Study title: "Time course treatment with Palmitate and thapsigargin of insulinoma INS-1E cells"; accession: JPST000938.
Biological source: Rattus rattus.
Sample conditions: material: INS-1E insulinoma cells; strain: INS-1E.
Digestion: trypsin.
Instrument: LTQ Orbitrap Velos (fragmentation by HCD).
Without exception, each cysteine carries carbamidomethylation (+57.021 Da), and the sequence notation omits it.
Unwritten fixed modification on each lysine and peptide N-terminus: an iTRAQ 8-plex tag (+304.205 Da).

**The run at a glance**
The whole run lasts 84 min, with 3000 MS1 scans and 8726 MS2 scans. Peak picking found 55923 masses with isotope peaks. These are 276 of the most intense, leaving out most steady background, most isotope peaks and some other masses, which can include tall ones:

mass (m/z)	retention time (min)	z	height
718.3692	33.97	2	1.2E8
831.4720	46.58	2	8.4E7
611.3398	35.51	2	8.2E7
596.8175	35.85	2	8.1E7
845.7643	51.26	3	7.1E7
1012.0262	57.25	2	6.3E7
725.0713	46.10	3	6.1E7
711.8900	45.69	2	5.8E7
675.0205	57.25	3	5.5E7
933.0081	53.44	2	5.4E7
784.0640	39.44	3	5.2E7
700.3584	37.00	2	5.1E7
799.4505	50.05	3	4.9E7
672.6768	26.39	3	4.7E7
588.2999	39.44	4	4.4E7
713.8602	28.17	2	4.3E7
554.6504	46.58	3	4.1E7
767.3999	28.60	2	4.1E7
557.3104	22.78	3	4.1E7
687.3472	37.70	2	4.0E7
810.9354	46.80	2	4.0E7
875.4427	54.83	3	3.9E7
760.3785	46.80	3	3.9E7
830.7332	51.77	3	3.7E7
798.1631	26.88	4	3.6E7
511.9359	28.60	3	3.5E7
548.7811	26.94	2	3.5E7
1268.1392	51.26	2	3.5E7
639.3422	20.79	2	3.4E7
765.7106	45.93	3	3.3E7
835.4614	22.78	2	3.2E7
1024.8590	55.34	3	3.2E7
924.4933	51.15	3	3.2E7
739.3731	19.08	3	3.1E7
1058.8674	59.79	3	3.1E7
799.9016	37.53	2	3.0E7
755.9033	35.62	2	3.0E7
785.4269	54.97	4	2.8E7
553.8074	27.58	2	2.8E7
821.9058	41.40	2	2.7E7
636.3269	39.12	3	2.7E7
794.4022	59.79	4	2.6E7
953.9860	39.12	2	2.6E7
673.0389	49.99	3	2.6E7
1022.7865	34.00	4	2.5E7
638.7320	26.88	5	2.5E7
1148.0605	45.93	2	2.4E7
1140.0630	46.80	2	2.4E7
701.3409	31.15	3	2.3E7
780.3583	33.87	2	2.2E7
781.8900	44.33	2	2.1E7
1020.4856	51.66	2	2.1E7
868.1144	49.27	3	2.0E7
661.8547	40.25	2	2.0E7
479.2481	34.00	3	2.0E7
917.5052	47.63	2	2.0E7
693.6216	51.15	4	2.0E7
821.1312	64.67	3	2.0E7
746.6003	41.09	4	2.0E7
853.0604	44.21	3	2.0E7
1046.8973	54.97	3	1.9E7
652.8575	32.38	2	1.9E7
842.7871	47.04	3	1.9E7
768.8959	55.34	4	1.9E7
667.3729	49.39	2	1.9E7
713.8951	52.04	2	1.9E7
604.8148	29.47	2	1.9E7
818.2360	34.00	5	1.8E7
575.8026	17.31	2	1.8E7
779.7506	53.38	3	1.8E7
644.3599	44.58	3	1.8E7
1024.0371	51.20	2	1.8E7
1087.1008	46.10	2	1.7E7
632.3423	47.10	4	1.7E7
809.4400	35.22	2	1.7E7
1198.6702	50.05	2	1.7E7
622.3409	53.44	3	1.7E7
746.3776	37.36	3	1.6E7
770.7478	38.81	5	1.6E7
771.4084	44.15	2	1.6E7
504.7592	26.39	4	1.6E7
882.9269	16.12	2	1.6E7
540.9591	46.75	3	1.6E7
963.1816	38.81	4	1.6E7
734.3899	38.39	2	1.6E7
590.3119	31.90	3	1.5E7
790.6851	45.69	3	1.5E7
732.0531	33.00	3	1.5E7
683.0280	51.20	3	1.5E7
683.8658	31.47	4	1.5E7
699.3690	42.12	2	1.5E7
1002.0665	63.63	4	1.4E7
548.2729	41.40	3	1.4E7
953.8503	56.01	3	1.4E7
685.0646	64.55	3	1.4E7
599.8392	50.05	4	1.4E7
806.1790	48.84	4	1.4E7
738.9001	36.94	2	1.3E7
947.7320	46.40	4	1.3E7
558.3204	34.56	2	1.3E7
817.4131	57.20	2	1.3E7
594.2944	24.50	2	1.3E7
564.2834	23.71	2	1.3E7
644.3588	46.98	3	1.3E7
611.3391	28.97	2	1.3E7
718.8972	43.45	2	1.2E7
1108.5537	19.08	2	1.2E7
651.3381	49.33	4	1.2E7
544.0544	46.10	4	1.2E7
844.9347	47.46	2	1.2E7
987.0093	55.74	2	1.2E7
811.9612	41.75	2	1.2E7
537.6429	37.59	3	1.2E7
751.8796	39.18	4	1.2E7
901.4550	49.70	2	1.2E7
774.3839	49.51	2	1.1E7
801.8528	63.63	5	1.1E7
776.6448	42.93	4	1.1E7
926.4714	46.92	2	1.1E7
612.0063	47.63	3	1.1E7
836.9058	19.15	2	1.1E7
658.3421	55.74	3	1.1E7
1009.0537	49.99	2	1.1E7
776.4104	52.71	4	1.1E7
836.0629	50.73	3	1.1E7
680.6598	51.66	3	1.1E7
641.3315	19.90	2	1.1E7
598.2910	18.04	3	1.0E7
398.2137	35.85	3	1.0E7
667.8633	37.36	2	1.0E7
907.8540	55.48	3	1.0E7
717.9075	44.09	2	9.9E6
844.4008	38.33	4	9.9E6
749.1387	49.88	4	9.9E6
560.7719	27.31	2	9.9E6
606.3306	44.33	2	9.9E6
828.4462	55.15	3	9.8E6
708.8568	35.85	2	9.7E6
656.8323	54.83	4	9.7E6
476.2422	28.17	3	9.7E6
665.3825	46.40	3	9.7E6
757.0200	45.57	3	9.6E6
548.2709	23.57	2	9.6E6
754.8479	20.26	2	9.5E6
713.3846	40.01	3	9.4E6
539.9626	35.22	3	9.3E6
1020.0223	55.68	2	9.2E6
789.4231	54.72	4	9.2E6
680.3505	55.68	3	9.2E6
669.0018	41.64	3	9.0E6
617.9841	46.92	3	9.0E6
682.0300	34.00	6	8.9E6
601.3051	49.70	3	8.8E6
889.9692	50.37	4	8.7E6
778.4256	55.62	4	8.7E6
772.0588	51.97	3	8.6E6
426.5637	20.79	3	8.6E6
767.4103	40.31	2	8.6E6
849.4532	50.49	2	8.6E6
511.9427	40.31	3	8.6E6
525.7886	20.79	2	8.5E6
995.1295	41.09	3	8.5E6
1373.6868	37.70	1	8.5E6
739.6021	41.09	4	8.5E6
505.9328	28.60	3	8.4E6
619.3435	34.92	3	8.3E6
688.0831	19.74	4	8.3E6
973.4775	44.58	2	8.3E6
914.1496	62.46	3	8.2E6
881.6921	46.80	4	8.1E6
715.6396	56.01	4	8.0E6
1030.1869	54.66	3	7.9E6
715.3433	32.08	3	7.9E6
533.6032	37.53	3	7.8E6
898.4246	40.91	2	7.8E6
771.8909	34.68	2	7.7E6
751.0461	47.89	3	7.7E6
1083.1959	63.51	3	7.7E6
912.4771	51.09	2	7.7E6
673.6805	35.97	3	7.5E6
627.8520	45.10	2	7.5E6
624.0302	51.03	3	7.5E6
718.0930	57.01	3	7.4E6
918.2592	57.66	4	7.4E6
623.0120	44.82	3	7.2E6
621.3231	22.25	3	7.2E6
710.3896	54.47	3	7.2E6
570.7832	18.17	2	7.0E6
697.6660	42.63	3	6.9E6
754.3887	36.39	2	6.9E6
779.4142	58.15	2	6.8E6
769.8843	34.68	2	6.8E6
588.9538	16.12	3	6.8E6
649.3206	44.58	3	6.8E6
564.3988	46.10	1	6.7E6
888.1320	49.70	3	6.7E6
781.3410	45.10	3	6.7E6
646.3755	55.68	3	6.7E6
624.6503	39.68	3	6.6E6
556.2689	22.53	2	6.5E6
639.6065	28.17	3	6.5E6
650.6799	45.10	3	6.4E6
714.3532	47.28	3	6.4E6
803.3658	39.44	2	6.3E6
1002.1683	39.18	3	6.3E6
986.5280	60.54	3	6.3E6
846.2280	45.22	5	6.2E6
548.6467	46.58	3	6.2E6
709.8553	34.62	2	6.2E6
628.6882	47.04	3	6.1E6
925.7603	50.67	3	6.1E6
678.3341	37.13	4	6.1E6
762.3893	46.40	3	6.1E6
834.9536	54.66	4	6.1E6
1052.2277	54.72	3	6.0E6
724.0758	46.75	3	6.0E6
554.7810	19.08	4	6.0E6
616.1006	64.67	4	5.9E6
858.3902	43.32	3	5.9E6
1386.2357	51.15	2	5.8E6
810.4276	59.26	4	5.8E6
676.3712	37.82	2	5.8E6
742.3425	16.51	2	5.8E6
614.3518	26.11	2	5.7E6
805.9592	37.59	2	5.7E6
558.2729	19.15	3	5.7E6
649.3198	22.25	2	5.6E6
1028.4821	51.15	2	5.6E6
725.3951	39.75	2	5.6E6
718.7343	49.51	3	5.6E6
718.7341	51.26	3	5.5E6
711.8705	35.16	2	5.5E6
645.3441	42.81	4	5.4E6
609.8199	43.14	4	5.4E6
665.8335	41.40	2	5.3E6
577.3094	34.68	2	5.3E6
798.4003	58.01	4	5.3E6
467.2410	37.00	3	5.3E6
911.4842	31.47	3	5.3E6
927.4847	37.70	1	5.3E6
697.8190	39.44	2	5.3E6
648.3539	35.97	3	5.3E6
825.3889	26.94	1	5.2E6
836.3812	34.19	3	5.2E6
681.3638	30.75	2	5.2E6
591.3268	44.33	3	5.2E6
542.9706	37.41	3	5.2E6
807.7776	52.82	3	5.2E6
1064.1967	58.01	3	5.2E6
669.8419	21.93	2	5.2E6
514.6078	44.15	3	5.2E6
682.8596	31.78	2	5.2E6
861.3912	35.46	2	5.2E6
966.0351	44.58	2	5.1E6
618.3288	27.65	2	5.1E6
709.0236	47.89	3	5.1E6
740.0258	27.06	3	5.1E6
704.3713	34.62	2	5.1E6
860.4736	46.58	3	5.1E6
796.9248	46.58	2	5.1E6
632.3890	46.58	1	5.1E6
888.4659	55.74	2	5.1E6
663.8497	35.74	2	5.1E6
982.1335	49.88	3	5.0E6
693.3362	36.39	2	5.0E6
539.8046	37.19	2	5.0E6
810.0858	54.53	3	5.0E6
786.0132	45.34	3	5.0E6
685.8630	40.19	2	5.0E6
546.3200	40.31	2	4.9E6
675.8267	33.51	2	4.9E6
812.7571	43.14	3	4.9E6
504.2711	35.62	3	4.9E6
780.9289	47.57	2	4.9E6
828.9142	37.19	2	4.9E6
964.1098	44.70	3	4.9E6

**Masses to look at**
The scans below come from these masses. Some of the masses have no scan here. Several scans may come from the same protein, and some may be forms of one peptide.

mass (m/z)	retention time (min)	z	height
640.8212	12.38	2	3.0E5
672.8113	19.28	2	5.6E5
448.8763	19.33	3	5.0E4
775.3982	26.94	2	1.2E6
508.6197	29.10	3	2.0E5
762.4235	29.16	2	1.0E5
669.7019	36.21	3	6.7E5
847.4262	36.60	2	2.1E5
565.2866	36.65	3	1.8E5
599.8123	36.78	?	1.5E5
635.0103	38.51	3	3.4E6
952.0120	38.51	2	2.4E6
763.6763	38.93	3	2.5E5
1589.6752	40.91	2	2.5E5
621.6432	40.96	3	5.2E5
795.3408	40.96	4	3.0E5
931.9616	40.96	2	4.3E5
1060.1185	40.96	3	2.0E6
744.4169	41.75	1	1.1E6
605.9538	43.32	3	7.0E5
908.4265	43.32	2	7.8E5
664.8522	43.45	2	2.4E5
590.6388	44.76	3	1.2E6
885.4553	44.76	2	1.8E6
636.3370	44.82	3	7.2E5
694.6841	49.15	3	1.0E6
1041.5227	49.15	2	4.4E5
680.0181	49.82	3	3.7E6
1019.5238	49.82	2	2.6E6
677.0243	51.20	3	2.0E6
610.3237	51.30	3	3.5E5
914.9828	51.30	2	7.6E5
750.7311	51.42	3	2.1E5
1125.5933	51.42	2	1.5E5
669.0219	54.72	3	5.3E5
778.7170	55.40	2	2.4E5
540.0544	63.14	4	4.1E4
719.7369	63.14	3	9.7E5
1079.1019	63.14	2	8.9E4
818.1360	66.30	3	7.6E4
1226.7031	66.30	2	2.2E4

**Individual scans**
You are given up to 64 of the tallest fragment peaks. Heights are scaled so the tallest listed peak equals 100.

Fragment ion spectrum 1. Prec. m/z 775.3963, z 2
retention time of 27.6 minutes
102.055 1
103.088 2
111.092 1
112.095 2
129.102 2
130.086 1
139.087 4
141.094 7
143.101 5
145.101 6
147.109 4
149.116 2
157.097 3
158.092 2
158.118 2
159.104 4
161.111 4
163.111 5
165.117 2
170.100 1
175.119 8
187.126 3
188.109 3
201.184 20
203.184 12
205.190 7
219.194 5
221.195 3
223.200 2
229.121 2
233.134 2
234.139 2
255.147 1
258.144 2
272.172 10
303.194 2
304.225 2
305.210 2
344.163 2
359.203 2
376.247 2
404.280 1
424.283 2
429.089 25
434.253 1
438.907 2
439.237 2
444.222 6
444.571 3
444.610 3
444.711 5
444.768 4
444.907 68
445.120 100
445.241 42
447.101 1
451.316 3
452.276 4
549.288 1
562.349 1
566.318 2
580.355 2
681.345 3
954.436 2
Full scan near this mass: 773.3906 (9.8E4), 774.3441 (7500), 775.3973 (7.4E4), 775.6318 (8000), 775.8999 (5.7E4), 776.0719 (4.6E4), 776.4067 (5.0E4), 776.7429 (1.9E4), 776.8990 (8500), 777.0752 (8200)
Assignment: no reliable match

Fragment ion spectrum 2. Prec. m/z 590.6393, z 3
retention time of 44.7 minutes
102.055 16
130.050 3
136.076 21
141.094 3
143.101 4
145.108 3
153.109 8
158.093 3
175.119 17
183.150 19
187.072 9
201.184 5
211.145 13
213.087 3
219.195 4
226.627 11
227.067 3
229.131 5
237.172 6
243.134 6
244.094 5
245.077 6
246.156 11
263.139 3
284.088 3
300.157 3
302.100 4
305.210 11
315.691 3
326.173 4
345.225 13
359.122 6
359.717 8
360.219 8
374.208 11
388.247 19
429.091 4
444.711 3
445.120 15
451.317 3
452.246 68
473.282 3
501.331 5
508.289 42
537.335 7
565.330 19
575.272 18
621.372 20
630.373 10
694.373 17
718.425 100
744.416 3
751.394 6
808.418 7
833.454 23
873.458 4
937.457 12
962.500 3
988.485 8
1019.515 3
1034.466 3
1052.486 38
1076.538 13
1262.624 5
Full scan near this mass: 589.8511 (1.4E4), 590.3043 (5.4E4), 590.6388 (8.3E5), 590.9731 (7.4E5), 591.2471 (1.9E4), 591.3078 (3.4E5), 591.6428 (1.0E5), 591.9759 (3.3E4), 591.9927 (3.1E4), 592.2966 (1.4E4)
Assignment: M(+15.99)LEGGEDPLYVAR
Probability: 99%
Runners-up: none
Identified fragments:
* 718.425 = y(6)
* 452.246 = b(1)
* 508.289 = y(4)
* 1052.486 = b(7)
* 833.454 = y(7)
* 136.076 = imm(Y)
* 621.372 = y(5)
* 183.150 = int. PL-CO
* 565.330 = b(2)
* 694.373 = b(3)
* 175.119 = y(1)
* 102.055 = imm(E)
* 345.225 = y(3)
* 211.145 = int. PL
* 1076.538 = y(10)
* 937.457 = b(6)
* 374.208 = int. PLY
* 246.156 = y(2)
* 305.210 = whole tag
* 630.373 = b(3)-CH4SO
* 187.072 = int. EG
* 359.717 = y(6)++
* 988.485 = b(7)-CH4SO
* 537.335 = a(2)
* 808.418 = b(5)
* 245.077 = int. ED
* 359.122 = int. GGED
* 751.394 = b(4)
* 243.134 = int. LE
* 501.331 = b(2)-CH4SO
* 1262.624 = b(9)
* 229.131 = y(2)-NH3
* 244.094 = int. EGG
* 326.173 = int. DPL
* 302.100 = int. GED
* 873.458 = b(6)-CH4SO
* 962.500 = y(8)
* 158.093 = y(1)-NH3
* 473.282 = int. PLYV
* 1019.515 = y(9)
* 227.067 = int. ED-H2O
* 213.087 = int. DP
* 284.088 = int. GED-H2O
* 300.157 = int. LEG
* 263.139 = int. YV
* 744.416 = b(5)-CH4SO

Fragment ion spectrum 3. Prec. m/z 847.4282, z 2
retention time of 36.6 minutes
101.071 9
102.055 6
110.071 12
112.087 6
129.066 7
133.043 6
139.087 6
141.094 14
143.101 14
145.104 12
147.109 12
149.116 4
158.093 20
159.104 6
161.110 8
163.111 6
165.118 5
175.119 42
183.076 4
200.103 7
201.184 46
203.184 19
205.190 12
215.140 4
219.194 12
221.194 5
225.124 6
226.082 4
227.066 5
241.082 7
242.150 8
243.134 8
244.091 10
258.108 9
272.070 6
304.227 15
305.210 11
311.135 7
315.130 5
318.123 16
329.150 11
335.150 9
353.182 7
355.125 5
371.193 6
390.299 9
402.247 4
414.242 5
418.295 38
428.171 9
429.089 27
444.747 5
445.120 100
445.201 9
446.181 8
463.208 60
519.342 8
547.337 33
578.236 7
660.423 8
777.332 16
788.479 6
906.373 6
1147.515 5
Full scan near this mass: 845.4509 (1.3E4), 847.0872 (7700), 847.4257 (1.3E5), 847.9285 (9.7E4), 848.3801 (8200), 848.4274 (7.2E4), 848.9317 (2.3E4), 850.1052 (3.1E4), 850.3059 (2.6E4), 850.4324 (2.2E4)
Assignment: LELQEAQDQCR
Probability: 99%
Runners-up: none
Identified fragments:
* 463.208 = y(3)
* 175.119 = y(1)
* 418.295 = b(1)
* 547.337 = b(2)
* 158.093 = y(1)-NH3
* 318.123 = y(2)-NH3
* 777.332 = y(6)
* 305.210 = whole tag
* 329.150 = int. QEA
* 390.299 = a(1)
* 101.071 = imm(Q)
* 335.150 = y(2)
* 445.201 = y(3)-H2O
* 446.181 = y(3)-NH3
* 660.423 = b(3)
* 519.342 = a(2)
* 578.236 = y(4)
* 311.135 = int. QEA-H2O
* 353.182 = int. ELQ-H2O
* 371.193 = int. ELQ
* 906.373 = y(7)
* 102.055 = imm(E)
* 112.087 = imm(R-NH3)
* 788.479 = b(4)
* 133.043 = imm(C(cam))
* 1147.515 = y(9)
* 315.130 = int. AQD

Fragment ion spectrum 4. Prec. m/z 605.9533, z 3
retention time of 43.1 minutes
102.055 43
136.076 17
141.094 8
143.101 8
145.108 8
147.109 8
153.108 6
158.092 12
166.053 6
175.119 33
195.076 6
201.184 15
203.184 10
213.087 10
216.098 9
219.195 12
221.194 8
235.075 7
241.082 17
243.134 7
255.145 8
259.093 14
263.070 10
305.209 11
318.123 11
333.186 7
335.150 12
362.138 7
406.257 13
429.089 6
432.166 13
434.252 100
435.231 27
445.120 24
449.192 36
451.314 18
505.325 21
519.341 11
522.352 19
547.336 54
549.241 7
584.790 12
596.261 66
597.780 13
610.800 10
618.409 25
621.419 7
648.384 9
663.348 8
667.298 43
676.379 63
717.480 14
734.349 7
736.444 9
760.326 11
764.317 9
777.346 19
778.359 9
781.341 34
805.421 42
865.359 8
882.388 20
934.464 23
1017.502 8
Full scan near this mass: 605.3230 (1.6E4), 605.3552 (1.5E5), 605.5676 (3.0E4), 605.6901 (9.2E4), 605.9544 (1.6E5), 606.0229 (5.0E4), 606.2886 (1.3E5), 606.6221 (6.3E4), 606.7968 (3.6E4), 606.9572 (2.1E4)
Assignment: ELEEETNAFNCR
Probability: 99%
Runners-up: none
Identified fragments:
* 434.252 = b(1)
* 596.261 = y(4)
* 676.379 = b(3)
* 547.336 = b(2)
* 102.055 = imm(E)
* 667.298 = y(5)
* 805.421 = b(4)
* 449.192 = y(3)
* 781.341 = y(6)
* 175.119 = y(1)
* 934.464 = b(5)
* 882.388 = y(7)
* 241.082 = int. EE-H2O
* 259.093 = int. EE
* 406.257 = a(1)
* 432.166 = y(3)-NH3
* 335.150 = y(2)
* 158.092 = y(1)-NH3
* 305.209 = whole tag
* 519.341 = a(2)
* 318.123 = y(2)-NH3
* 216.098 = int. TN
* 764.317 = y(6)-NH3
* 648.384 = a(3)
* 865.359 = y(7)-NH3
* 1017.502 = b(6)-H2O
* 243.134 = int. LE

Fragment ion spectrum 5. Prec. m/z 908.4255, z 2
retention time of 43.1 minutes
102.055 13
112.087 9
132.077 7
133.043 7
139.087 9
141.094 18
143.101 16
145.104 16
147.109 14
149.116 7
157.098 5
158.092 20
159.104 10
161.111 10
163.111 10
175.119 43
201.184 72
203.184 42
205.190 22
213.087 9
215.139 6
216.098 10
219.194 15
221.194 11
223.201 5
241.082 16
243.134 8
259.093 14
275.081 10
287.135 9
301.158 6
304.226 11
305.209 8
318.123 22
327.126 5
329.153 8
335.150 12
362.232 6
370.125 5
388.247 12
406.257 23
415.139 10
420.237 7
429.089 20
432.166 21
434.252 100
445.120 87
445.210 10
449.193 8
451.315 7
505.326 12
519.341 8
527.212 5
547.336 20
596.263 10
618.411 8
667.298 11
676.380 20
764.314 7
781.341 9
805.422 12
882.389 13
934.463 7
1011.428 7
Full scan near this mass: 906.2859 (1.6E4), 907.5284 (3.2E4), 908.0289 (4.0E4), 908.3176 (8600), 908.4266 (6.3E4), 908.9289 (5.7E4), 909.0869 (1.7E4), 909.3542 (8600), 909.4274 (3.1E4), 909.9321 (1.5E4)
Same neutral mass as scan 4, at another charge and at about the same time. The peaks in common include that scan's b(5), y(1), y(2), y(3), y(4), y(5), y(6) and y(7).
Assignment: ELEEETNAFNCR
Probability: 99%
Runners-up: none
Identified fragments:
* 434.252 = b(1)
* 175.119 = y(1)
* 406.257 = a(1)
* 318.123 = y(2)-NH3
* 432.166 = y(3)-NH3
* 547.336 = b(2)
* 158.092 = y(1)-NH3
* 676.380 = b(3)
* 882.389 = y(7)
* 102.055 = imm(E)
* 805.422 = b(4)
* 335.150 = y(2)
* 667.298 = y(5)
* 596.263 = y(4)
* 112.087 = imm(R-NH3)
* 781.341 = y(6)
* 287.135 = int. TNA
* 305.209 = whole tag
* 519.341 = a(2)
* 449.193 = y(3)
* 934.463 = b(5)
* 1011.428 = y(8)
* 764.314 = y(6)-NH3
* 133.043 = imm(C(cam))

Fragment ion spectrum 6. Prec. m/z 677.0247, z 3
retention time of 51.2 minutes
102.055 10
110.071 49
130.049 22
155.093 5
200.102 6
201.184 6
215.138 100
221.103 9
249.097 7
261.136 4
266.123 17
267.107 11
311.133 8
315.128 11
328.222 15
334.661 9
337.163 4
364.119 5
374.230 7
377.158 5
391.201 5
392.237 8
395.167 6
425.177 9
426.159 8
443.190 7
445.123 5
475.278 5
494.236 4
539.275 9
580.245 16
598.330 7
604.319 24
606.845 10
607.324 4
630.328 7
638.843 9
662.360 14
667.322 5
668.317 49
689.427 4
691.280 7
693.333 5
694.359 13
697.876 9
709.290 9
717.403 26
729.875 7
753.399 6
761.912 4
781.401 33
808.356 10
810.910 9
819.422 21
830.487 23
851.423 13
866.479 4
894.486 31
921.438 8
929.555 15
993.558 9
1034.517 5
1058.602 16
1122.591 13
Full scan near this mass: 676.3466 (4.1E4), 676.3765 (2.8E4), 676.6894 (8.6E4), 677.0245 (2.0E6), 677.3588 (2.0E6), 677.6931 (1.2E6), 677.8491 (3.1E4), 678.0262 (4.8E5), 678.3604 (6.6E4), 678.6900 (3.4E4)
Assignment: SM(+15.99)ELLVEHQAQDILT(-18.01)
Probability: 85%
Runners-up: none
Identified fragments:
* 215.138 = y(2)
* 668.317 = b(3)
* 110.071 = imm(H)
* 781.401 = b(4)
* 894.486 = b(5)
* 717.403 = b(4)-CH4SO
* 604.319 = b(3)-CH4SO
* 830.487 = b(5)-CH4SO
* 819.422 = y(14)++
* 266.123 = int. HQ
* 1058.602 = b(7)-CH4SO
* 929.555 = b(6)-CH4SO
* 328.222 = y(3)
* 1122.591 = b(7)
* 851.423 = b(12)++
* 694.359 = b(9)++
* 315.128 = int. AQD
* 267.107 = int. EH
* 102.055 = y(1)
* 993.558 = b(6)
* 810.910 = y(14)-NH3++
* 539.275 = b(2)
* 392.237 = b(1)
* 249.097 = int. EH-H2O
* 630.328 = b(8)++
* 729.875 = b(10)++
* 443.190 = int. QAQD
* 395.167 = int. EHQ
* 200.102 = int. QA
* 753.399 = a(4)
* 377.158 = int. EHQ-H2O
* 475.278 = b(2)-CH4SO
* 337.163 = int. HQA
* 494.236 = int. VEHQ
* 866.479 = a(5)

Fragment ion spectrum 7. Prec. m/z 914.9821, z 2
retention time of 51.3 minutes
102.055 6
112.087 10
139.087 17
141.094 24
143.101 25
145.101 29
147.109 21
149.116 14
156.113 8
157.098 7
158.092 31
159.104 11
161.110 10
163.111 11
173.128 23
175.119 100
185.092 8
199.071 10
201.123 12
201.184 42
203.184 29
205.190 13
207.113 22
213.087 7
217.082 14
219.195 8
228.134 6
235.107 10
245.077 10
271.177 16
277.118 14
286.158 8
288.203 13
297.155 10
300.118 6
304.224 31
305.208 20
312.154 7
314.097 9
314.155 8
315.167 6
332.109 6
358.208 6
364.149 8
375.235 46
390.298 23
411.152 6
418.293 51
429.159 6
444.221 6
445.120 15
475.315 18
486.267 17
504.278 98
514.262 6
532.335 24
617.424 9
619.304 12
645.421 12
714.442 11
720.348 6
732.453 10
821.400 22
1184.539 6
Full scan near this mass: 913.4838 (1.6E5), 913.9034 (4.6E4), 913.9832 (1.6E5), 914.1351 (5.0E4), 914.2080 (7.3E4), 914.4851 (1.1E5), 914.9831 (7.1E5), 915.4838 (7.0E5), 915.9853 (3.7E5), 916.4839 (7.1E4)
Assignment: IGGLSFETTDESLR
Probability: 99%
Runners-up: none
Identified fragments:
* 175.119 = y(1)
* 504.278 = y(4)
* 418.293 = b(1)
* 375.235 = y(3)
* 158.092 = y(1)-NH3
* 532.335 = b(3)
* 390.298 = a(1)
* 173.128 = int. LS-CO
* 821.400 = y(7)
* 207.113 = int. SF-CO
* 305.208 = whole tag
* 475.315 = b(2)
* 486.267 = y(4)-H2O
* 271.177 = y(2)-NH3
* 217.082 = int. TD
* 277.118 = int. FE
* 288.203 = y(2)
* 201.123 = int. LS
* 645.421 = b(4)
* 619.304 = y(5)
* 714.442 = b(5)-H2O
* 235.107 = int. SF
* 199.071 = int. TD-H2O
* 732.453 = b(5)
* 112.087 = imm(R-NH3)
* 245.077 = int. DE
* 314.097 = int. DES-H2O
* 617.424 = a(4)
* 364.149 = int. SFE
* 358.208 = y(3)-NH3
* 315.167 = int. GGLS
* 1184.539 = y(10)
* 228.134 = int. GGL
* 332.109 = int. DES
* 720.348 = y(6)
* 102.055 = imm(E)

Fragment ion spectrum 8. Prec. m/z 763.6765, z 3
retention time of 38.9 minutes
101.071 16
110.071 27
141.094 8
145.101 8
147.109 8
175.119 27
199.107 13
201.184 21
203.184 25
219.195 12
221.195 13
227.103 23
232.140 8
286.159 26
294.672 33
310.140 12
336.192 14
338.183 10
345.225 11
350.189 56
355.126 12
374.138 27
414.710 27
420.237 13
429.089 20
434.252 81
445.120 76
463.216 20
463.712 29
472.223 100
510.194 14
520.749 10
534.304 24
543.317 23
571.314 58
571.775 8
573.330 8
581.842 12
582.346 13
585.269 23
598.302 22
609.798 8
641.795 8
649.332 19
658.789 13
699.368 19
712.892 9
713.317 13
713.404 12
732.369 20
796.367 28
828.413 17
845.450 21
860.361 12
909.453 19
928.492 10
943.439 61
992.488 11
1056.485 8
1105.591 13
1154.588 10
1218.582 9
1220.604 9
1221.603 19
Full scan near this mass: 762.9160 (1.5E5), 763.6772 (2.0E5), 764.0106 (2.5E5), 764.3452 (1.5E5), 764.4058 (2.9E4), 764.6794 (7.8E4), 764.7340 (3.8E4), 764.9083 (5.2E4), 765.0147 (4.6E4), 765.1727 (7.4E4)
Assignment: EHQEDPEMLM(+31.99)DLM(+15.99)YR
Probability: 40%
Runners-up: EHQEDPEM(+15.99)LMDLM(+31.99)YR (30%); EHQEDPEM(+15.99)LM(+31.99)DLMYR (15%)
The peaks do not settle the modification site.
Identified fragments (first sequence):
* 472.223 = b(5)++
* 434.252 = b(1)
* 943.439 = b(5)
* 571.314 = b(2)
* 350.189 = b(3)++
* 463.712 = b(5)-NH3++
* 110.071 = imm(H)
* 414.710 = b(4)++
* 175.119 = y(1)
* 286.159 = b(2)++
* 534.304 = y(4)-CH4SO
* 227.103 = int. PE
* 543.317 = a(2)
* 585.269 = b(7)++
* 598.302 = y(4)
* 463.216 = b(5)-H2O++
* 699.368 = b(3)
* 649.332 = y(5)-CH4SO
* 828.413 = b(4)
* 101.071 = imm(Q)
* 510.194 = int. HQED
* 713.317 = y(5)
* 199.107 = int. PE-CO
* 520.749 = b(6)++
* 338.183 = y(2)
* 1056.485 = y(8)-CH4SO
* 641.795 = b(8)-H2O++

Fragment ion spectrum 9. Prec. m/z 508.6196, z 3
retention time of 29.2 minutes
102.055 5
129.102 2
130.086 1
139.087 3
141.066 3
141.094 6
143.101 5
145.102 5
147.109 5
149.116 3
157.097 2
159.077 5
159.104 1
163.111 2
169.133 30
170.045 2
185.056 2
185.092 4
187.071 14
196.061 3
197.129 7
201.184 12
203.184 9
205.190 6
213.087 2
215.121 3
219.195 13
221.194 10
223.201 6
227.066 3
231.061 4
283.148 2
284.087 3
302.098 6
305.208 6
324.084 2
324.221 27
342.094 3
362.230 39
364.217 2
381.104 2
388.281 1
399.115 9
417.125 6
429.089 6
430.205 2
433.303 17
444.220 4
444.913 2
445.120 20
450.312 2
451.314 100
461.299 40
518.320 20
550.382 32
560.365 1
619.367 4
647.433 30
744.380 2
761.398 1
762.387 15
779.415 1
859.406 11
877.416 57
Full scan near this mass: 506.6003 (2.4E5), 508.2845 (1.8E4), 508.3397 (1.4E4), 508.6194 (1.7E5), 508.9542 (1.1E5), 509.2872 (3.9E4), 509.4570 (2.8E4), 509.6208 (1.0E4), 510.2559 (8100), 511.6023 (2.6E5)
Assignment: GVGEDDPVK
Probability: 99%
Runners-up: none
Identified fragments:
* 451.314 = y(1)
* 877.416 = b(6)
* 461.299 = b(2)
* 362.230 = b(1)
* 550.382 = y(2)
* 647.433 = y(3)
* 169.133 = int. PV-CO
* 324.221 = y(3)++
* 518.320 = b(3)
* 433.303 = a(2)
* 762.387 = b(5)
* 187.071 = int. GE
* 859.406 = b(6)-H2O
* 197.129 = int. PV
* 302.098 = int. GED
* 417.125 = int. GEDD
* 305.208 = whole tag
* 159.077 = int. GE-CO
* 102.055 = imm(E)
* 231.061 = int. DD
* 185.092 = int. DP-CO
* 284.087 = int. GED-H2O
* 129.102 = int. VG-CO
* 213.087 = int. DP
* 157.097 = int. VG
* 744.380 = b(5)-H2O

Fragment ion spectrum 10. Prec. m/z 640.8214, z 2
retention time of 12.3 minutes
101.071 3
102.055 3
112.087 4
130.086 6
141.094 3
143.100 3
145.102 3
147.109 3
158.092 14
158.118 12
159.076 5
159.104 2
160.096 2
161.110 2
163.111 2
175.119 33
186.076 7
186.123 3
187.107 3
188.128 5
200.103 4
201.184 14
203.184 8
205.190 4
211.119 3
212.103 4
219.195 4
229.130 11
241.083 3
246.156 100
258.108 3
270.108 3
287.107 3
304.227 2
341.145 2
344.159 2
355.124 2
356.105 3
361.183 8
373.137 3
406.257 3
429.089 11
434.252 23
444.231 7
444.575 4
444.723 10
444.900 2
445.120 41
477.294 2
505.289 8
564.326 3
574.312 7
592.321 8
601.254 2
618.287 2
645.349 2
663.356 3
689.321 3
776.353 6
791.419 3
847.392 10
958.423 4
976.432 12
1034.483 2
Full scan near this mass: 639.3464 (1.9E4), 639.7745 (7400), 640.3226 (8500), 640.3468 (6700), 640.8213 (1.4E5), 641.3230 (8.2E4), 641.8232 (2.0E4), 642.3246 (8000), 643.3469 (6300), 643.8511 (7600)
Assignment: EASAQEDAR
Probability: 99%
Runners-up: none
Identified fragments:
* 246.156 = y(2)
* 175.119 = y(1)
* 434.252 = b(1)
* 158.092 = y(1)-NH3
* 229.130 = y(2)-NH3
* 847.392 = y(8)
* 505.289 = b(2)
* 361.183 = y(3)
* 592.321 = b(3)
* 574.312 = b(3)-H2O
* 776.353 = y(7)
* 159.076 = int. AS
* 200.103 = int. AQ
* 112.087 = imm(R-NH3)
* 102.055 = imm(E)
* 689.321 = y(6)
* 663.356 = b(4)
* 406.257 = a(1)
* 373.137 = int. QED
* 101.071 = imm(Q)
* 258.108 = int. QE
* 564.326 = a(3)
* 791.419 = b(5)
* 344.159 = y(3)-NH3
* 355.124 = int. QED-H2O
* 601.254 = y(5)-NH3
* 645.349 = b(4)-H2O
* 618.287 = y(5)
* 477.294 = a(2)

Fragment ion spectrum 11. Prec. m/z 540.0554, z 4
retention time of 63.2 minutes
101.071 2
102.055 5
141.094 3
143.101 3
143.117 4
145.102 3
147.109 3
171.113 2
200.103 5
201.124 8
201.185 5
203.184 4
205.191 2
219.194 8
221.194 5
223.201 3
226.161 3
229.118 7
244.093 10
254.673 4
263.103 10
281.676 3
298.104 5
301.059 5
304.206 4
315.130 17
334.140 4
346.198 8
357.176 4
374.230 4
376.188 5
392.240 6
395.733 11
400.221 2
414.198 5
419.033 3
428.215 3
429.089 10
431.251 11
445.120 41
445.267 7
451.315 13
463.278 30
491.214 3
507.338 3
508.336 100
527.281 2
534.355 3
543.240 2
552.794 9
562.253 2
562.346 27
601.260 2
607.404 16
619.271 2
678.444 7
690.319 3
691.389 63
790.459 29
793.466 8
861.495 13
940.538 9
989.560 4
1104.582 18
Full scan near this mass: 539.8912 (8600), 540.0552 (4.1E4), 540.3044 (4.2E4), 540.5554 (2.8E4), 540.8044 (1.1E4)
Assignment: SAVEVAQDIFDAVGK
Probability: 99%
Runners-up: none
Identified fragments:
* 508.336 = y(2)
* 691.389 = b(4)
* 463.278 = b(2)
* 790.459 = b(5)
* 562.346 = b(3)
* 1104.582 = b(8)
* 315.130 = int. AQD
* 607.404 = y(3)
* 861.495 = b(6)
* 451.315 = y(1)
* 244.093 = int. QD
* 263.103 = int. FD
* 940.538 = y(6)
* 793.466 = y(5)
* 201.124 = int. VE-CO
* 678.444 = y(4)
* 229.118 = int. VE
* 445.267 = b(2)-H2O
* 392.240 = b(1)
* 200.103 = int. AQ
* 102.055 = imm(E)
* 376.188 = int. DIF
* 414.198 = int. VAQD
* 254.673 = y(2)++
* 304.206 = y(3)++
* 334.140 = int. FDA
* 989.560 = b(7)
* 143.117 = int. AV-CO
* 357.176 = int. QDI
* 428.215 = int. EVAQ
* 491.214 = int. DIFD
* 534.355 = a(3)
* 226.161 = y(1)++
* 171.113 = int. AV
* 101.071 = imm(Q)

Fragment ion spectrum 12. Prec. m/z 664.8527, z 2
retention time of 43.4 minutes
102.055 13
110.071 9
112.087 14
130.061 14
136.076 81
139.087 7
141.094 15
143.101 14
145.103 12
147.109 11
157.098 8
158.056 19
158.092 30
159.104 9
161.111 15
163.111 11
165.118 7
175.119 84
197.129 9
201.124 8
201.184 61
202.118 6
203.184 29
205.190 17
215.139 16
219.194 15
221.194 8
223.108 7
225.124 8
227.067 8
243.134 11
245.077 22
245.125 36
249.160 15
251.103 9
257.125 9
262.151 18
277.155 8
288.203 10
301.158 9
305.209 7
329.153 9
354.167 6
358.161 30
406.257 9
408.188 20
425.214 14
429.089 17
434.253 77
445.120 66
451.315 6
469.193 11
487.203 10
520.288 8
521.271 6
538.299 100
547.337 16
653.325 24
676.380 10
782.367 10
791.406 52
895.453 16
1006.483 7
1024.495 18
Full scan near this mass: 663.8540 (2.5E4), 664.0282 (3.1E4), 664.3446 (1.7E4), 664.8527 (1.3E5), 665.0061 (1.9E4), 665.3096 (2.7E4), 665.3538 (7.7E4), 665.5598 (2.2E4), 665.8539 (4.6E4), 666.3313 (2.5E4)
Assignment: EIEDLYSR
Probability: 99%
Runners-up: none
Identified fragments:
* 538.299 = y(4)
* 175.119 = y(1)
* 136.076 = imm(Y)
* 434.253 = b(1)
* 791.406 = b(4)
* 245.125 = y(2)-NH3
* 158.092 = y(1)-NH3
* 358.161 = int. IED
* 653.325 = y(5)
* 245.077 = int. ED
* 408.188 = y(3)-NH3
* 262.151 = y(2)
* 215.139 = int. IE-CO
* 895.453 = y(7)
* 547.337 = b(2)
* 249.160 = int. LY-CO
* 425.214 = y(3)
* 112.087 = imm(R-NH3)
* 102.055 = imm(E)
* 243.134 = int. IE
* 676.380 = b(3)
* 782.367 = y(6)
* 251.103 = int. YS
* 406.257 = a(1)
* 520.288 = y(4)-H2O
* 227.067 = int. ED-H2O
* 225.124 = int. IE-H2O
* 277.155 = int. LY
* 223.108 = int. YS-CO
* 305.209 = whole tag
* 521.271 = y(4)-NH3

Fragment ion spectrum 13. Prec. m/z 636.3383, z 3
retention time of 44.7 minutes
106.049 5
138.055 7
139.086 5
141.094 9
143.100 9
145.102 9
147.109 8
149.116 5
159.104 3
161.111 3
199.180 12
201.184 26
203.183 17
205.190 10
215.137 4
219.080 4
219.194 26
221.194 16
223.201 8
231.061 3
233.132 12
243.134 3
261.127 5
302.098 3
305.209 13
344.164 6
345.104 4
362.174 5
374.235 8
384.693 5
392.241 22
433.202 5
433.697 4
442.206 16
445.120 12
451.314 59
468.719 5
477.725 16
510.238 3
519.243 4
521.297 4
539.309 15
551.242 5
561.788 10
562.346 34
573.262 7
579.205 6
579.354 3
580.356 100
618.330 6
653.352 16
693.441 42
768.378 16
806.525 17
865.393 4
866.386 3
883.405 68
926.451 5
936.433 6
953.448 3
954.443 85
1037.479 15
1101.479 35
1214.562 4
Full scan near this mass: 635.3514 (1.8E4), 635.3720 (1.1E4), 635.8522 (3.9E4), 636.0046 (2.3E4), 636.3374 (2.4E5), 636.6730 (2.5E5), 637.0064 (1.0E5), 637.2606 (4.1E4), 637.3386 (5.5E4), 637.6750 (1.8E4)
Assignment: SFNDDAM(+15.99)LIEK
Probability: 99%
Runners-up: none
Identified fragments:
* 580.356 = y(2)
* 954.443 = b(6)
* 883.405 = b(5)
* 451.314 = y(1)
* 693.441 = y(3)
* 1101.479 = b(7)
* 562.346 = y(2)-H2O
* 392.241 = b(1)
* 806.525 = y(4)
* 768.378 = b(4)
* 653.352 = b(3)
* 1037.479 = b(7)-CH4SO
* 539.309 = b(2)
* 305.209 = whole tag
* 233.132 = int. M(+15.99)L-CO
* 936.433 = b(6)-H2O
* 261.127 = int. M(+15.99)L
* 926.451 = a(6)
* 521.297 = b(2)-H2O
* 1214.562 = b(8)
* 345.104 = int. NDD
* 219.080 = int. AM(+15.99)
* 865.393 = b(5)-H2O
* 215.137 = int. IE-CO
* 231.061 = int. DD
* 243.134 = int. IE
* 302.098 = int. DDA
* 866.386 = b(5)-NH3

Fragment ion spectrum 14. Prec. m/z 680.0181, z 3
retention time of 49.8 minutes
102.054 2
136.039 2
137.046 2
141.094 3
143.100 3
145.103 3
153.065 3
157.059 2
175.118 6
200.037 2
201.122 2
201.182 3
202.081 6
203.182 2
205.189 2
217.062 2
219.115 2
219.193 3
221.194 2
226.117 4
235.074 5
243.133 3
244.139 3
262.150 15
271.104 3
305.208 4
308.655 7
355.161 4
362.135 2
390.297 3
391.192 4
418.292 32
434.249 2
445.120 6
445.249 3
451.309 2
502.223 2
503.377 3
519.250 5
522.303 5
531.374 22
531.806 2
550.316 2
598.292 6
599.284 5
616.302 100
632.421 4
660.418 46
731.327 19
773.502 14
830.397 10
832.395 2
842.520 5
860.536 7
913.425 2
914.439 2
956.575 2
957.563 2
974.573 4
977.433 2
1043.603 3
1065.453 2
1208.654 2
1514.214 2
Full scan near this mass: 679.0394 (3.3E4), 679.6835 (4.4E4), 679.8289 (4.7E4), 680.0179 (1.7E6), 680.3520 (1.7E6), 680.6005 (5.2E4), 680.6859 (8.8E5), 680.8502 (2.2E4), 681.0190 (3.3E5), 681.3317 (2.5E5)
Assignment: LLELSNSM(+15.99)VDPQESR
Probability: 99%
Runners-up: none
Identified fragments:
* 616.302 = y(5)
* 660.418 = b(3)
* 418.292 = b(1)
* 531.374 = b(2)
* 731.327 = y(6)
* 262.150 = y(2)
* 773.502 = b(4)
* 830.397 = y(7)
* 308.655 = y(5)++
* 860.536 = b(5)
* 175.118 = y(1)
* 598.292 = y(5)-H2O
* 202.081 = int. SN
* 235.074 = int. SM(+15.99)
* 519.250 = y(4)
* 842.520 = b(5)-H2O
* 226.117 = int. PQ
* 391.192 = y(3)
* 974.573 = b(6)
* 355.161 = int. PQE
* 305.208 = whole tag
* 632.421 = a(3)
* 1043.603 = b(7)-H2O
* 390.297 = a(1)
* 244.139 = y(2)-H2O
* 243.133 = int. LE
* 102.054 = imm(E)
* 956.575 = b(6)-H2O
* 502.223 = y(4)-NH3
* 217.062 = int. SM(+15.99)-H2O
* 957.563 = b(6)-H2O isotope
* 201.122 = int. LS
* 362.135 = int. M(+15.99)VD
* 977.433 = y(8)
* 913.425 = y(8)-CH4SO
* 1208.654 = b(8)

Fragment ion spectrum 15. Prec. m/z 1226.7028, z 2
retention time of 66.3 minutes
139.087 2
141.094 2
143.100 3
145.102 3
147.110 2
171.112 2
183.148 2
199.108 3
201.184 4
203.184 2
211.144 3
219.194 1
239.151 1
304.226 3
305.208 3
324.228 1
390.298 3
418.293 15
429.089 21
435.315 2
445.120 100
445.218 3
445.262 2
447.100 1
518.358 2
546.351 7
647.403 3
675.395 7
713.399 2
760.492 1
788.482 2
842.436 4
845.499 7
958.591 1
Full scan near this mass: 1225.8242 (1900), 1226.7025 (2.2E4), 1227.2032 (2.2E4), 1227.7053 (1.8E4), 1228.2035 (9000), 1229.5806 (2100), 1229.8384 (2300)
Assignment: LQELGLLPLLTDEGSVRPTP
Probability: 90%
Runners-up: none
Identified fragments:
* 418.293 = b(1)
* 546.351 = b(2)
* 675.395 = b(3)
* 845.499 = b(5)
* 842.436 = y(8)
* 390.298 = a(1)
* 647.403 = a(3)
* 305.208 = whole tag
* 199.108 = y(2)-H2O
* 788.482 = b(4)
* 518.358 = a(2)
* 713.399 = y(7)
* 324.228 = int. LLP
* 958.591 = b(6)
* 760.492 = a(4)

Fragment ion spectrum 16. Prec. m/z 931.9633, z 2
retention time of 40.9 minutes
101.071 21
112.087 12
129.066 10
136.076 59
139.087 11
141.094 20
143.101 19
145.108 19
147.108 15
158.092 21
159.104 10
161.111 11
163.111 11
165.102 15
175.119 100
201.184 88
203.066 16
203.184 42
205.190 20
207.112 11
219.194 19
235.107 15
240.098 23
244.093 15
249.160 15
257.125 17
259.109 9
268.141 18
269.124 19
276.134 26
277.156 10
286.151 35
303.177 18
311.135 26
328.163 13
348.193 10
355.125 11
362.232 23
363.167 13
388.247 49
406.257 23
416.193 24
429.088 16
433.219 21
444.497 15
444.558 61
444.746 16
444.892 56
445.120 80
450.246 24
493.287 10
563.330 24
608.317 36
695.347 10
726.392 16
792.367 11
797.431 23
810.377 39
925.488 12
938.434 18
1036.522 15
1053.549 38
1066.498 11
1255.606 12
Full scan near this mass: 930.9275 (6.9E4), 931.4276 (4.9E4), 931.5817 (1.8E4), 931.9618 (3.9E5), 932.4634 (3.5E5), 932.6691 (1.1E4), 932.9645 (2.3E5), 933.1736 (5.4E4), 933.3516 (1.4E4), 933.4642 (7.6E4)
Assignment: TSDSDQQAYLFQR
Probability: 99%
Runners-up: none
Identified fragments:
* 175.119 = y(1)
* 136.076 = imm(Y)
* 810.377 = b(5)
* 1053.549 = y(8)
* 608.317 = b(3)
* 286.151 = y(2)-NH3
* 563.330 = y(4)
* 450.246 = y(3)
* 406.257 = b(1)
* 797.431 = y(6)
* 101.071 = imm(Q)
* 158.092 = y(1)-NH3
* 433.219 = y(3)-NH3
* 938.434 = b(6)
* 303.177 = y(2)
* 726.392 = y(5)
* 1036.522 = y(8)-NH3
* 328.163 = int. QQA
* 363.167 = int. QAY
* 1255.606 = y(10)
* 112.087 = imm(R-NH3)
* 925.488 = y(7)
* 792.367 = b(5)-H2O
* 1066.498 = b(7)
* 493.287 = b(2)
* 695.347 = b(4)
* 348.193 = int. AYL

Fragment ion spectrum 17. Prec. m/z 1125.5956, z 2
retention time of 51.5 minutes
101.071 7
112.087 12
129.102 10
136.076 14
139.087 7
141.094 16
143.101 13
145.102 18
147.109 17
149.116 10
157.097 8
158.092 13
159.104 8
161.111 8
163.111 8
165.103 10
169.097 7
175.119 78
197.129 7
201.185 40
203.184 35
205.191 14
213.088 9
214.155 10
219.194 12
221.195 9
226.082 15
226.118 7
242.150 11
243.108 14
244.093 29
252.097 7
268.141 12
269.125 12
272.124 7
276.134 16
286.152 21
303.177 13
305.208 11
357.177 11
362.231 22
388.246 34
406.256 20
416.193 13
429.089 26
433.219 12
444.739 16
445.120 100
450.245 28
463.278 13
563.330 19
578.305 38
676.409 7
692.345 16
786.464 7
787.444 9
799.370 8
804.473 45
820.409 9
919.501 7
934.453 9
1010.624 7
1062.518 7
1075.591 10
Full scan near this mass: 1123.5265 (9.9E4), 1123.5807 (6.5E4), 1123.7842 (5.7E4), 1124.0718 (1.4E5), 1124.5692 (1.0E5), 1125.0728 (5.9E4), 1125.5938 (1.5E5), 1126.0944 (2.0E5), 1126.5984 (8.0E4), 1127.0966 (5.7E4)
Assignment: TGDNQNQLGVDQIIFQR
Probability: 99%
Runners-up: none
Identified fragments:
* 175.119 = y(1)
* 804.473 = y(6)
* 578.305 = b(3)
* 450.245 = y(3)
* 286.152 = y(2)-NH3
* 406.256 = b(1)
* 563.330 = y(4)
* 692.345 = b(4)
* 303.177 = y(2)
* 158.092 = y(1)-NH3
* 463.278 = b(2)
* 433.219 = y(3)-NH3
* 112.087 = imm(R-NH3)
* 357.177 = int. DQI
* 305.208 = whole tag
* 1075.591 = y(9)
* 934.453 = b(6)
* 787.444 = y(6)-NH3
* 820.409 = b(5)
* 919.501 = y(7)
* 1062.518 = b(7)
* 676.409 = y(5)
* 272.124 = int. GVD
* 101.071 = imm(Q)

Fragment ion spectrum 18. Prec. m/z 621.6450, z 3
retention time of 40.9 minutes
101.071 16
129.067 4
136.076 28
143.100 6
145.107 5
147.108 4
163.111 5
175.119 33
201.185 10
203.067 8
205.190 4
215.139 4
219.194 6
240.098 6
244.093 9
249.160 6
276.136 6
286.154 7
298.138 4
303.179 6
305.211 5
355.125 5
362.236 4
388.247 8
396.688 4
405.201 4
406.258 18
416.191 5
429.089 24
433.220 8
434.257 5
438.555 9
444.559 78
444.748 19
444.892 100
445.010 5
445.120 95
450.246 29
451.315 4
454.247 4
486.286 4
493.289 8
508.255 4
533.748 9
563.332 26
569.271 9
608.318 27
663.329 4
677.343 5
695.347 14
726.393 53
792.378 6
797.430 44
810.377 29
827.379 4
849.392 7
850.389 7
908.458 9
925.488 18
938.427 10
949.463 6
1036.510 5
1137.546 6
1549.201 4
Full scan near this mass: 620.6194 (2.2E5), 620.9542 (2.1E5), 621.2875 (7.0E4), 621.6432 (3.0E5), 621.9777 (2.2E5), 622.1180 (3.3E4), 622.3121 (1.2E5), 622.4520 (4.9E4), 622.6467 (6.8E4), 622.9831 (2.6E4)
The same neutral mass as scan 16, in a different charge state and at about the same time. Recurring here: scan 16's b(6), y(1), y(2), y(3), y(4), y(5), y(6) and y(7).
Assignment: TSDSDQQAYLFQR
Probability: 99%
Runners-up: none
Identified fragments:
* 726.393 = y(5)
* 797.430 = y(6)
* 175.119 = y(1)
* 810.377 = b(5)
* 450.246 = y(3)
* 136.076 = imm(Y)
* 608.318 = b(3)
* 563.332 = y(4)
* 925.488 = y(7)
* 406.258 = b(1)
* 101.071 = imm(Q)
* 695.347 = b(4)
* 938.427 = b(6)
* 908.458 = y(7)-NH3
* 244.093 = int. DQ
* 203.067 = int. SD
* 493.289 = b(2)
* 433.220 = y(3)-NH3
* 286.154 = y(2)-NH3
* 303.179 = y(2)
* 1137.546 = b(8)
* 276.136 = int. FQ
* 792.378 = b(5)-H2O
* 305.211 = whole tag
* 677.343 = b(4)-H2O
* 1036.510 = y(8)-NH3

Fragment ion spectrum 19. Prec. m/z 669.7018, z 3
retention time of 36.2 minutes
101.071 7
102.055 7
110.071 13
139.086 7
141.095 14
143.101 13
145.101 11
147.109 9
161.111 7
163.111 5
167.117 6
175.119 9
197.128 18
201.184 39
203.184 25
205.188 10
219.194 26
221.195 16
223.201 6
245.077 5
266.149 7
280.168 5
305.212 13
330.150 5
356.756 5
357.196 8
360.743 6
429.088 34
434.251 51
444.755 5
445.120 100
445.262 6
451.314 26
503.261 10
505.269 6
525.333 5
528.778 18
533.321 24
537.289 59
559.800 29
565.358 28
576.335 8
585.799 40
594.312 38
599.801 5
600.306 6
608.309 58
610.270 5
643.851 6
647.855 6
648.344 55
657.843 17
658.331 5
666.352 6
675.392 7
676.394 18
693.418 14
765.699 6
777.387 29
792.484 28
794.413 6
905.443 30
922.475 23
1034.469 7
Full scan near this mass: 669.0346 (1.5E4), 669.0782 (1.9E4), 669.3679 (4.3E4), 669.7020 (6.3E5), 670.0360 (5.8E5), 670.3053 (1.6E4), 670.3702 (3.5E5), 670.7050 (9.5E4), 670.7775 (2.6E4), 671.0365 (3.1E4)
Assignment: unassigned

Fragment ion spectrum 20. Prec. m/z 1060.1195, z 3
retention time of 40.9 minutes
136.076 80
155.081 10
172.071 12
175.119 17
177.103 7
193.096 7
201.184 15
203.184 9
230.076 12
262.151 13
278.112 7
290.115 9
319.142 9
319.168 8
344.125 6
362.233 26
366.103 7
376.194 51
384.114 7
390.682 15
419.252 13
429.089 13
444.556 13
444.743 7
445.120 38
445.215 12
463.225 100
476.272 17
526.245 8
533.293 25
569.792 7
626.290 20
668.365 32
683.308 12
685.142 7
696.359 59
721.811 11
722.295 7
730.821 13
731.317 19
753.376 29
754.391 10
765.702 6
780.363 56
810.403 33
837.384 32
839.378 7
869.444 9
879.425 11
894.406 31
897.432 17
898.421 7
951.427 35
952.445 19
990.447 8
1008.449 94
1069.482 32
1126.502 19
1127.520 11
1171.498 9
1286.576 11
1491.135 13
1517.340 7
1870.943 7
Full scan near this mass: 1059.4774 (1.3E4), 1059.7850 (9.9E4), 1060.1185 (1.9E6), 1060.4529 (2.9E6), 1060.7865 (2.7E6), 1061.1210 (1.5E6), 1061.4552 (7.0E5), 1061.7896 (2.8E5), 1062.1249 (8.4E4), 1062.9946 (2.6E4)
Assignment: GGGGYGGSGDGYNGFGNDGGYGGGGPGYSGGSR
Probability: 99%
Runners-up: none
Identified fragments:
* 463.225 = y(5)
* 1008.449 = y(12)
* 136.076 = imm(Y)
* 696.359 = b(5)
* 780.363 = y(8)
* 376.194 = y(4)
* 951.427 = y(11)
* 810.403 = b(7)
* 837.384 = y(9)
* 1069.482 = b(10)
* 668.365 = a(5)
* 894.406 = y(10)
* 753.376 = b(6)
* 362.233 = b(1)
* 533.293 = b(4)
* 626.290 = y(6)
* 952.445 = y(11) isotope
* 1126.502 = b(11)
* 476.272 = b(3)
* 897.432 = b(8)
* 175.119 = y(1)
* 390.682 = y(8)++
* 262.151 = y(2)
* 419.252 = b(2)
* 230.076 = int. ND
* 683.308 = y(7)
* 172.071 = int. NG
* 445.215 = y(5)-H2O
* 1127.520 = b(11) isotope
* 879.425 = b(8)-H2O
* 155.081 = int. GP
* 754.391 = b(6) isotope
* 319.142 = int. NGF
* 1171.498 = y(13)
* 869.444 = a(8)
* 990.447 = y(12)-H2O
* 319.168 = y(3)
* 898.421 = b(8) isotope
* 278.112 = int. YN

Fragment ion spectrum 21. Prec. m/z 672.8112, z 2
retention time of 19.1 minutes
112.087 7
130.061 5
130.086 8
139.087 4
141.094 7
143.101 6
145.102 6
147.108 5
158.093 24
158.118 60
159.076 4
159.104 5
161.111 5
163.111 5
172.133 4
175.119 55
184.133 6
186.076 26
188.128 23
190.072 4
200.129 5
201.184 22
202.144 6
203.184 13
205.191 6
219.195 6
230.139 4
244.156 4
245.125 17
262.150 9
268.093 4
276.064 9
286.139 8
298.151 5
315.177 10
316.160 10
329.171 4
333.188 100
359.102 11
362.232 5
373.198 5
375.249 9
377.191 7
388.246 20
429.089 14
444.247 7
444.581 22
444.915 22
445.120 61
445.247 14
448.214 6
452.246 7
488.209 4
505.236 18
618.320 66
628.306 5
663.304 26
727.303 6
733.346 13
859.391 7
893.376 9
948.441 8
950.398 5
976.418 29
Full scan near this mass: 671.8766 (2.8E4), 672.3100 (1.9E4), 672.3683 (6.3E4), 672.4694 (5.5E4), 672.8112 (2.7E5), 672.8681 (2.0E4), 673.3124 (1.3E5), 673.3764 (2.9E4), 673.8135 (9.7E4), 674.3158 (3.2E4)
Assignment: M(+15.99)CDIGDASR
Probability: 99%
Runners-up: none
Identified fragments:
* 333.188 = y(3)
* 618.320 = y(6)
* 175.119 = y(1)
* 663.304 = b(3)-CH4SO
* 158.093 = y(1)-NH3
* 505.236 = y(5)
* 245.125 = y(2)-NH3
* 733.346 = y(7)
* 315.177 = y(3)-H2O
* 316.160 = y(3)-NH3
* 262.150 = y(2)
* 893.376 = y(8)
* 948.441 = b(6)-CH4SO
* 286.139 = int. DIG
* 112.087 = imm(R-NH3)
* 452.246 = b(1)
* 448.214 = y(4)
* 727.303 = b(3)
* 488.209 = y(5)-NH3

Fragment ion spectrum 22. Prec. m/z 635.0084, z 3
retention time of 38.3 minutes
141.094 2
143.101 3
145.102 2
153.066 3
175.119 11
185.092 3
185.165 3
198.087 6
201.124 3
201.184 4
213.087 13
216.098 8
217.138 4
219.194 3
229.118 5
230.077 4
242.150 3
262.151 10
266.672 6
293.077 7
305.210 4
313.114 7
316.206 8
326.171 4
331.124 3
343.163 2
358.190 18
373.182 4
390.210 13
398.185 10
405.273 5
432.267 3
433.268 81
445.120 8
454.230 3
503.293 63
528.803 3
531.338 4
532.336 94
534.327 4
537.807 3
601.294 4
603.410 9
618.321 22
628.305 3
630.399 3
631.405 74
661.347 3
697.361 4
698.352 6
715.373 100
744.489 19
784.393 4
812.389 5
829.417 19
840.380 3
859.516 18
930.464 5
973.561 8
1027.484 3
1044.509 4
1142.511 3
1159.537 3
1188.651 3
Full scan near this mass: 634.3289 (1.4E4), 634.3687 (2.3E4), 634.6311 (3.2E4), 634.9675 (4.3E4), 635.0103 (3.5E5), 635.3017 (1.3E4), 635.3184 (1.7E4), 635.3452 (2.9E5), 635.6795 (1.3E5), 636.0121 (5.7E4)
Assignment: QVVIDNTNPDIQSR
Probability: 99%
Runners-up: none
Identified fragments:
* 715.373 = y(6)
* 532.336 = b(2)
* 433.268 = b(1)
* 631.405 = b(3)
* 503.293 = y(4)
* 618.321 = y(5)
* 829.417 = y(7)
* 744.489 = b(4)
* 859.516 = b(5)
* 358.190 = y(6)++
* 390.210 = y(3)
* 213.087 = int. PD
* 175.119 = y(1)
* 262.151 = y(2)
* 603.410 = a(3)
* 973.561 = b(6)
* 216.098 = int. NT
* 313.114 = int. DNT-H2O
* 698.352 = y(6)-NH3
* 198.087 = int. NT-H2O
* 812.389 = y(7)-NH3
* 930.464 = y(8)
* 229.118 = int. ID
* 405.273 = a(1)
* 373.182 = y(3)-NH3
* 230.077 = int. DN
* 697.361 = y(6)-H2O
* 601.294 = y(5)-NH3
* 1044.509 = y(9)
* 326.171 = int. PDI
* 305.210 = whole tag
* 185.092 = int. PD-CO
* 1142.511 = y(10)-NH3
* 454.230 = int. PDIQ
* 1159.537 = y(10)
* 331.124 = int. DNT
* 628.305 = y(11)-NH3++
* 1188.651 = b(8)
* 1027.484 = y(9)-NH3
* 242.150 = int. IQ
* 201.124 = int. ID-CO
* 343.163 = int. IDN

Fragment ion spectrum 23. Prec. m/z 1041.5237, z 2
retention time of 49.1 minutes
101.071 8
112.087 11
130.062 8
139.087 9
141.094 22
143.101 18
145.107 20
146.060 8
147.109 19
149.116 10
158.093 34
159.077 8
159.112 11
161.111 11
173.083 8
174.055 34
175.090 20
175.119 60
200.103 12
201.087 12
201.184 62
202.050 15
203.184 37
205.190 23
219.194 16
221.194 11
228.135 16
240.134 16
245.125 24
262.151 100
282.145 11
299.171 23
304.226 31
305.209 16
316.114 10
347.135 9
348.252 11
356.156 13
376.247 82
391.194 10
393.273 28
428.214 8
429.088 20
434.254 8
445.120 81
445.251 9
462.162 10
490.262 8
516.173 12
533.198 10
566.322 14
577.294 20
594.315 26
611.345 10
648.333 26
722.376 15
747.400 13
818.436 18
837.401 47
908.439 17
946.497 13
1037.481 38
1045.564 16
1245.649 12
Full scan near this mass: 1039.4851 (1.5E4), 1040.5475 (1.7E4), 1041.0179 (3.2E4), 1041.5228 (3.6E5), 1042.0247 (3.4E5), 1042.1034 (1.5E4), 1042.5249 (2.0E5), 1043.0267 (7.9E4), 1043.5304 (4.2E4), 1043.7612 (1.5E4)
Assignment: AW(+31.99)QDAEVQAVASVESR
Probability: 90%
Runners-up: none
Identified fragments:
* 262.151 = y(2)
* 376.247 = b(1)
* 175.119 = y(1)
* 837.401 = b(4)
* 1037.481 = b(6)
* 158.093 = y(1)-NH3
* 594.315 = b(2)
* 648.333 = y(6)
* 245.125 = y(2)-NH3
* 299.171 = int. VQA
* 577.294 = y(5)
* 818.436 = y(8)
* 908.439 = b(5)
* 228.135 = int. VQ
* 305.209 = whole tag
* 1045.564 = y(10)
* 722.376 = b(3)
* 566.322 = a(2)
* 946.497 = y(9)
* 747.400 = y(7)
* 201.087 = int. AE
* 1245.649 = y(12)
* 200.103 = int. QA
* 112.087 = imm(R-NH3)
* 348.252 = a(1)
* 391.194 = y(3)
* 316.114 = int. DAE
* 462.162 = int. W(+31.99)QD
* 533.198 = int. W(+31.99)QDA
* 347.135 = int. W(+31.99)Q
* 490.262 = y(4)
* 428.214 = int. AEVQ
* 101.071 = imm(Q)
* 159.077 = int. AS

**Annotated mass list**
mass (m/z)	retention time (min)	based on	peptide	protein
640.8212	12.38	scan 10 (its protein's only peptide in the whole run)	EASAQEDAR	Ermp1 (rests on one peptide)
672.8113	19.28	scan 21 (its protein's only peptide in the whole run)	M(+15.99)CDIGDASR	Tut7 (rests on one peptide)
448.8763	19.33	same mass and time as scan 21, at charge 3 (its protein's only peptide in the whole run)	M(+15.99)CDIGDASR	Tut7 (rests on one peptide)
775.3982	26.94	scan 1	unknown	-
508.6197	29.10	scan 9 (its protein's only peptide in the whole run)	GVGEDDPVK	Ibtk (rests on one peptide)
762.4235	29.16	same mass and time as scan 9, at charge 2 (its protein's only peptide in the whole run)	GVGEDDPVK	Ibtk (rests on one peptide)
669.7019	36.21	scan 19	unknown	-
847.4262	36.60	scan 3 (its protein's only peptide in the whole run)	LELQEAQDQCR	Clip2 (rests on one peptide)
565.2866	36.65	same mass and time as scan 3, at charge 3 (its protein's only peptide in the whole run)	LELQEAQDQCR	Clip2 (rests on one peptide)
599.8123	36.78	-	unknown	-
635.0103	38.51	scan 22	QVVIDNTNPDIQSR	Pnkp
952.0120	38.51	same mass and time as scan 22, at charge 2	QVVIDNTNPDIQSR	Pnkp
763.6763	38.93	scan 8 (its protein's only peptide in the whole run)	EHQEDPEMLM(+31.99)DLM(+15.99)YR (site uncertain)	Dock6 (rests on one peptide)
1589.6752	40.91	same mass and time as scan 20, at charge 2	GGGGYGGSGDGYNGFGNDGGYGGGGPGYSGGSR	Hnrnpa1
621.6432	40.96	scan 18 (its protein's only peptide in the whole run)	TSDSDQQAYLFQR	Optn (rests on one peptide)
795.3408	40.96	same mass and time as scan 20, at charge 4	GGGGYGGSGDGYNGFGNDGGYGGGGPGYSGGSR	Hnrnpa1
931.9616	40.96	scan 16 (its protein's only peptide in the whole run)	TSDSDQQAYLFQR	Optn (rests on one peptide)
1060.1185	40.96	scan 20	GGGGYGGSGDGYNGFGNDGGYGGGGPGYSGGSR	Hnrnpa1
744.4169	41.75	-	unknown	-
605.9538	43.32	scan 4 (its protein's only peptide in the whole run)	ELEEETNAFNCR	Septin8 (rests on one peptide)
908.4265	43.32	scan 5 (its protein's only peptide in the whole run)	ELEEETNAFNCR	Septin8 (rests on one peptide)
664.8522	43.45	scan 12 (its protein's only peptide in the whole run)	EIEDLYSR	Wnk4 (rests on one peptide)
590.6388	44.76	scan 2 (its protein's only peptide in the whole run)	M(+15.99)LEGGEDPLYVAR	Wrnip1 (rests on one peptide)
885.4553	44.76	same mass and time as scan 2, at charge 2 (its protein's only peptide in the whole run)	M(+15.99)LEGGEDPLYVAR	Wrnip1 (rests on one peptide)
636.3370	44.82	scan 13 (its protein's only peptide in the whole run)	SFNDDAM(+15.99)LIEK	Mccc1 (rests on one peptide)
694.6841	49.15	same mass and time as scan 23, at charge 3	AW(+31.99)QDAEVQAVASVESR	Gprin3
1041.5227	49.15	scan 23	AW(+31.99)QDAEVQAVASVESR	Gprin3
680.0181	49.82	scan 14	LLELSNSM(+15.99)VDPQESR	Gprin3
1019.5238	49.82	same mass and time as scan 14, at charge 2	LLELSNSM(+15.99)VDPQESR	Gprin3
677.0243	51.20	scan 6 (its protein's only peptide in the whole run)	SM(+15.99)ELLVEHQAQDILT(-18.01)	Psmd13 (rests on one peptide)
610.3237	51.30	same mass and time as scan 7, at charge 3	IGGLSFETTDESLR	Hnrnpa1
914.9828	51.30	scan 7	IGGLSFETTDESLR	Hnrnpa1
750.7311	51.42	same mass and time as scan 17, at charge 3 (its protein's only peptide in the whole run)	TGDNQNQLGVDQIIFQR	Fancd2 (rests on one peptide)
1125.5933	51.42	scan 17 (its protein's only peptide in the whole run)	TGDNQNQLGVDQIIFQR	Fancd2 (rests on one peptide)
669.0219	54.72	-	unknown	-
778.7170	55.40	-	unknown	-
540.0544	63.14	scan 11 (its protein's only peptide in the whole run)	SAVEVAQDIFDAVGK	Dhrs7b (rests on one peptide)
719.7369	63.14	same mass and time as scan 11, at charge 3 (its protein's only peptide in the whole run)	SAVEVAQDIFDAVGK	Dhrs7b (rests on one peptide)
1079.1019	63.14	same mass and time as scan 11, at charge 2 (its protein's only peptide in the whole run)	SAVEVAQDIFDAVGK	Dhrs7b (rests on one peptide)
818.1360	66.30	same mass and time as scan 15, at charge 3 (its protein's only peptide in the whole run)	LQELGLLPLLTDEGSVRPTP	Smug1 (rests on one peptide)
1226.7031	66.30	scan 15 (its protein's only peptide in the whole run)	LQELGLLPLLTDEGSVRPTP	Smug1 (rests on one peptide)

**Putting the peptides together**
- Scans 7 and 20: 2 peptides of Heterogeneous nuclear ribonucleoprotein A1 (Hnrnpa1, A6KD00, Rattus norvegicus). These scans cover residues 18-31 and 233-265 of its 373 residues.
- Scans 14 and 23: 2 peptides of GPRIN family member 3 (Gprin3, A0ABK0LZG4, Rattus norvegicus). These scans cover residues 361-376 and 417-431 of its 812 residues.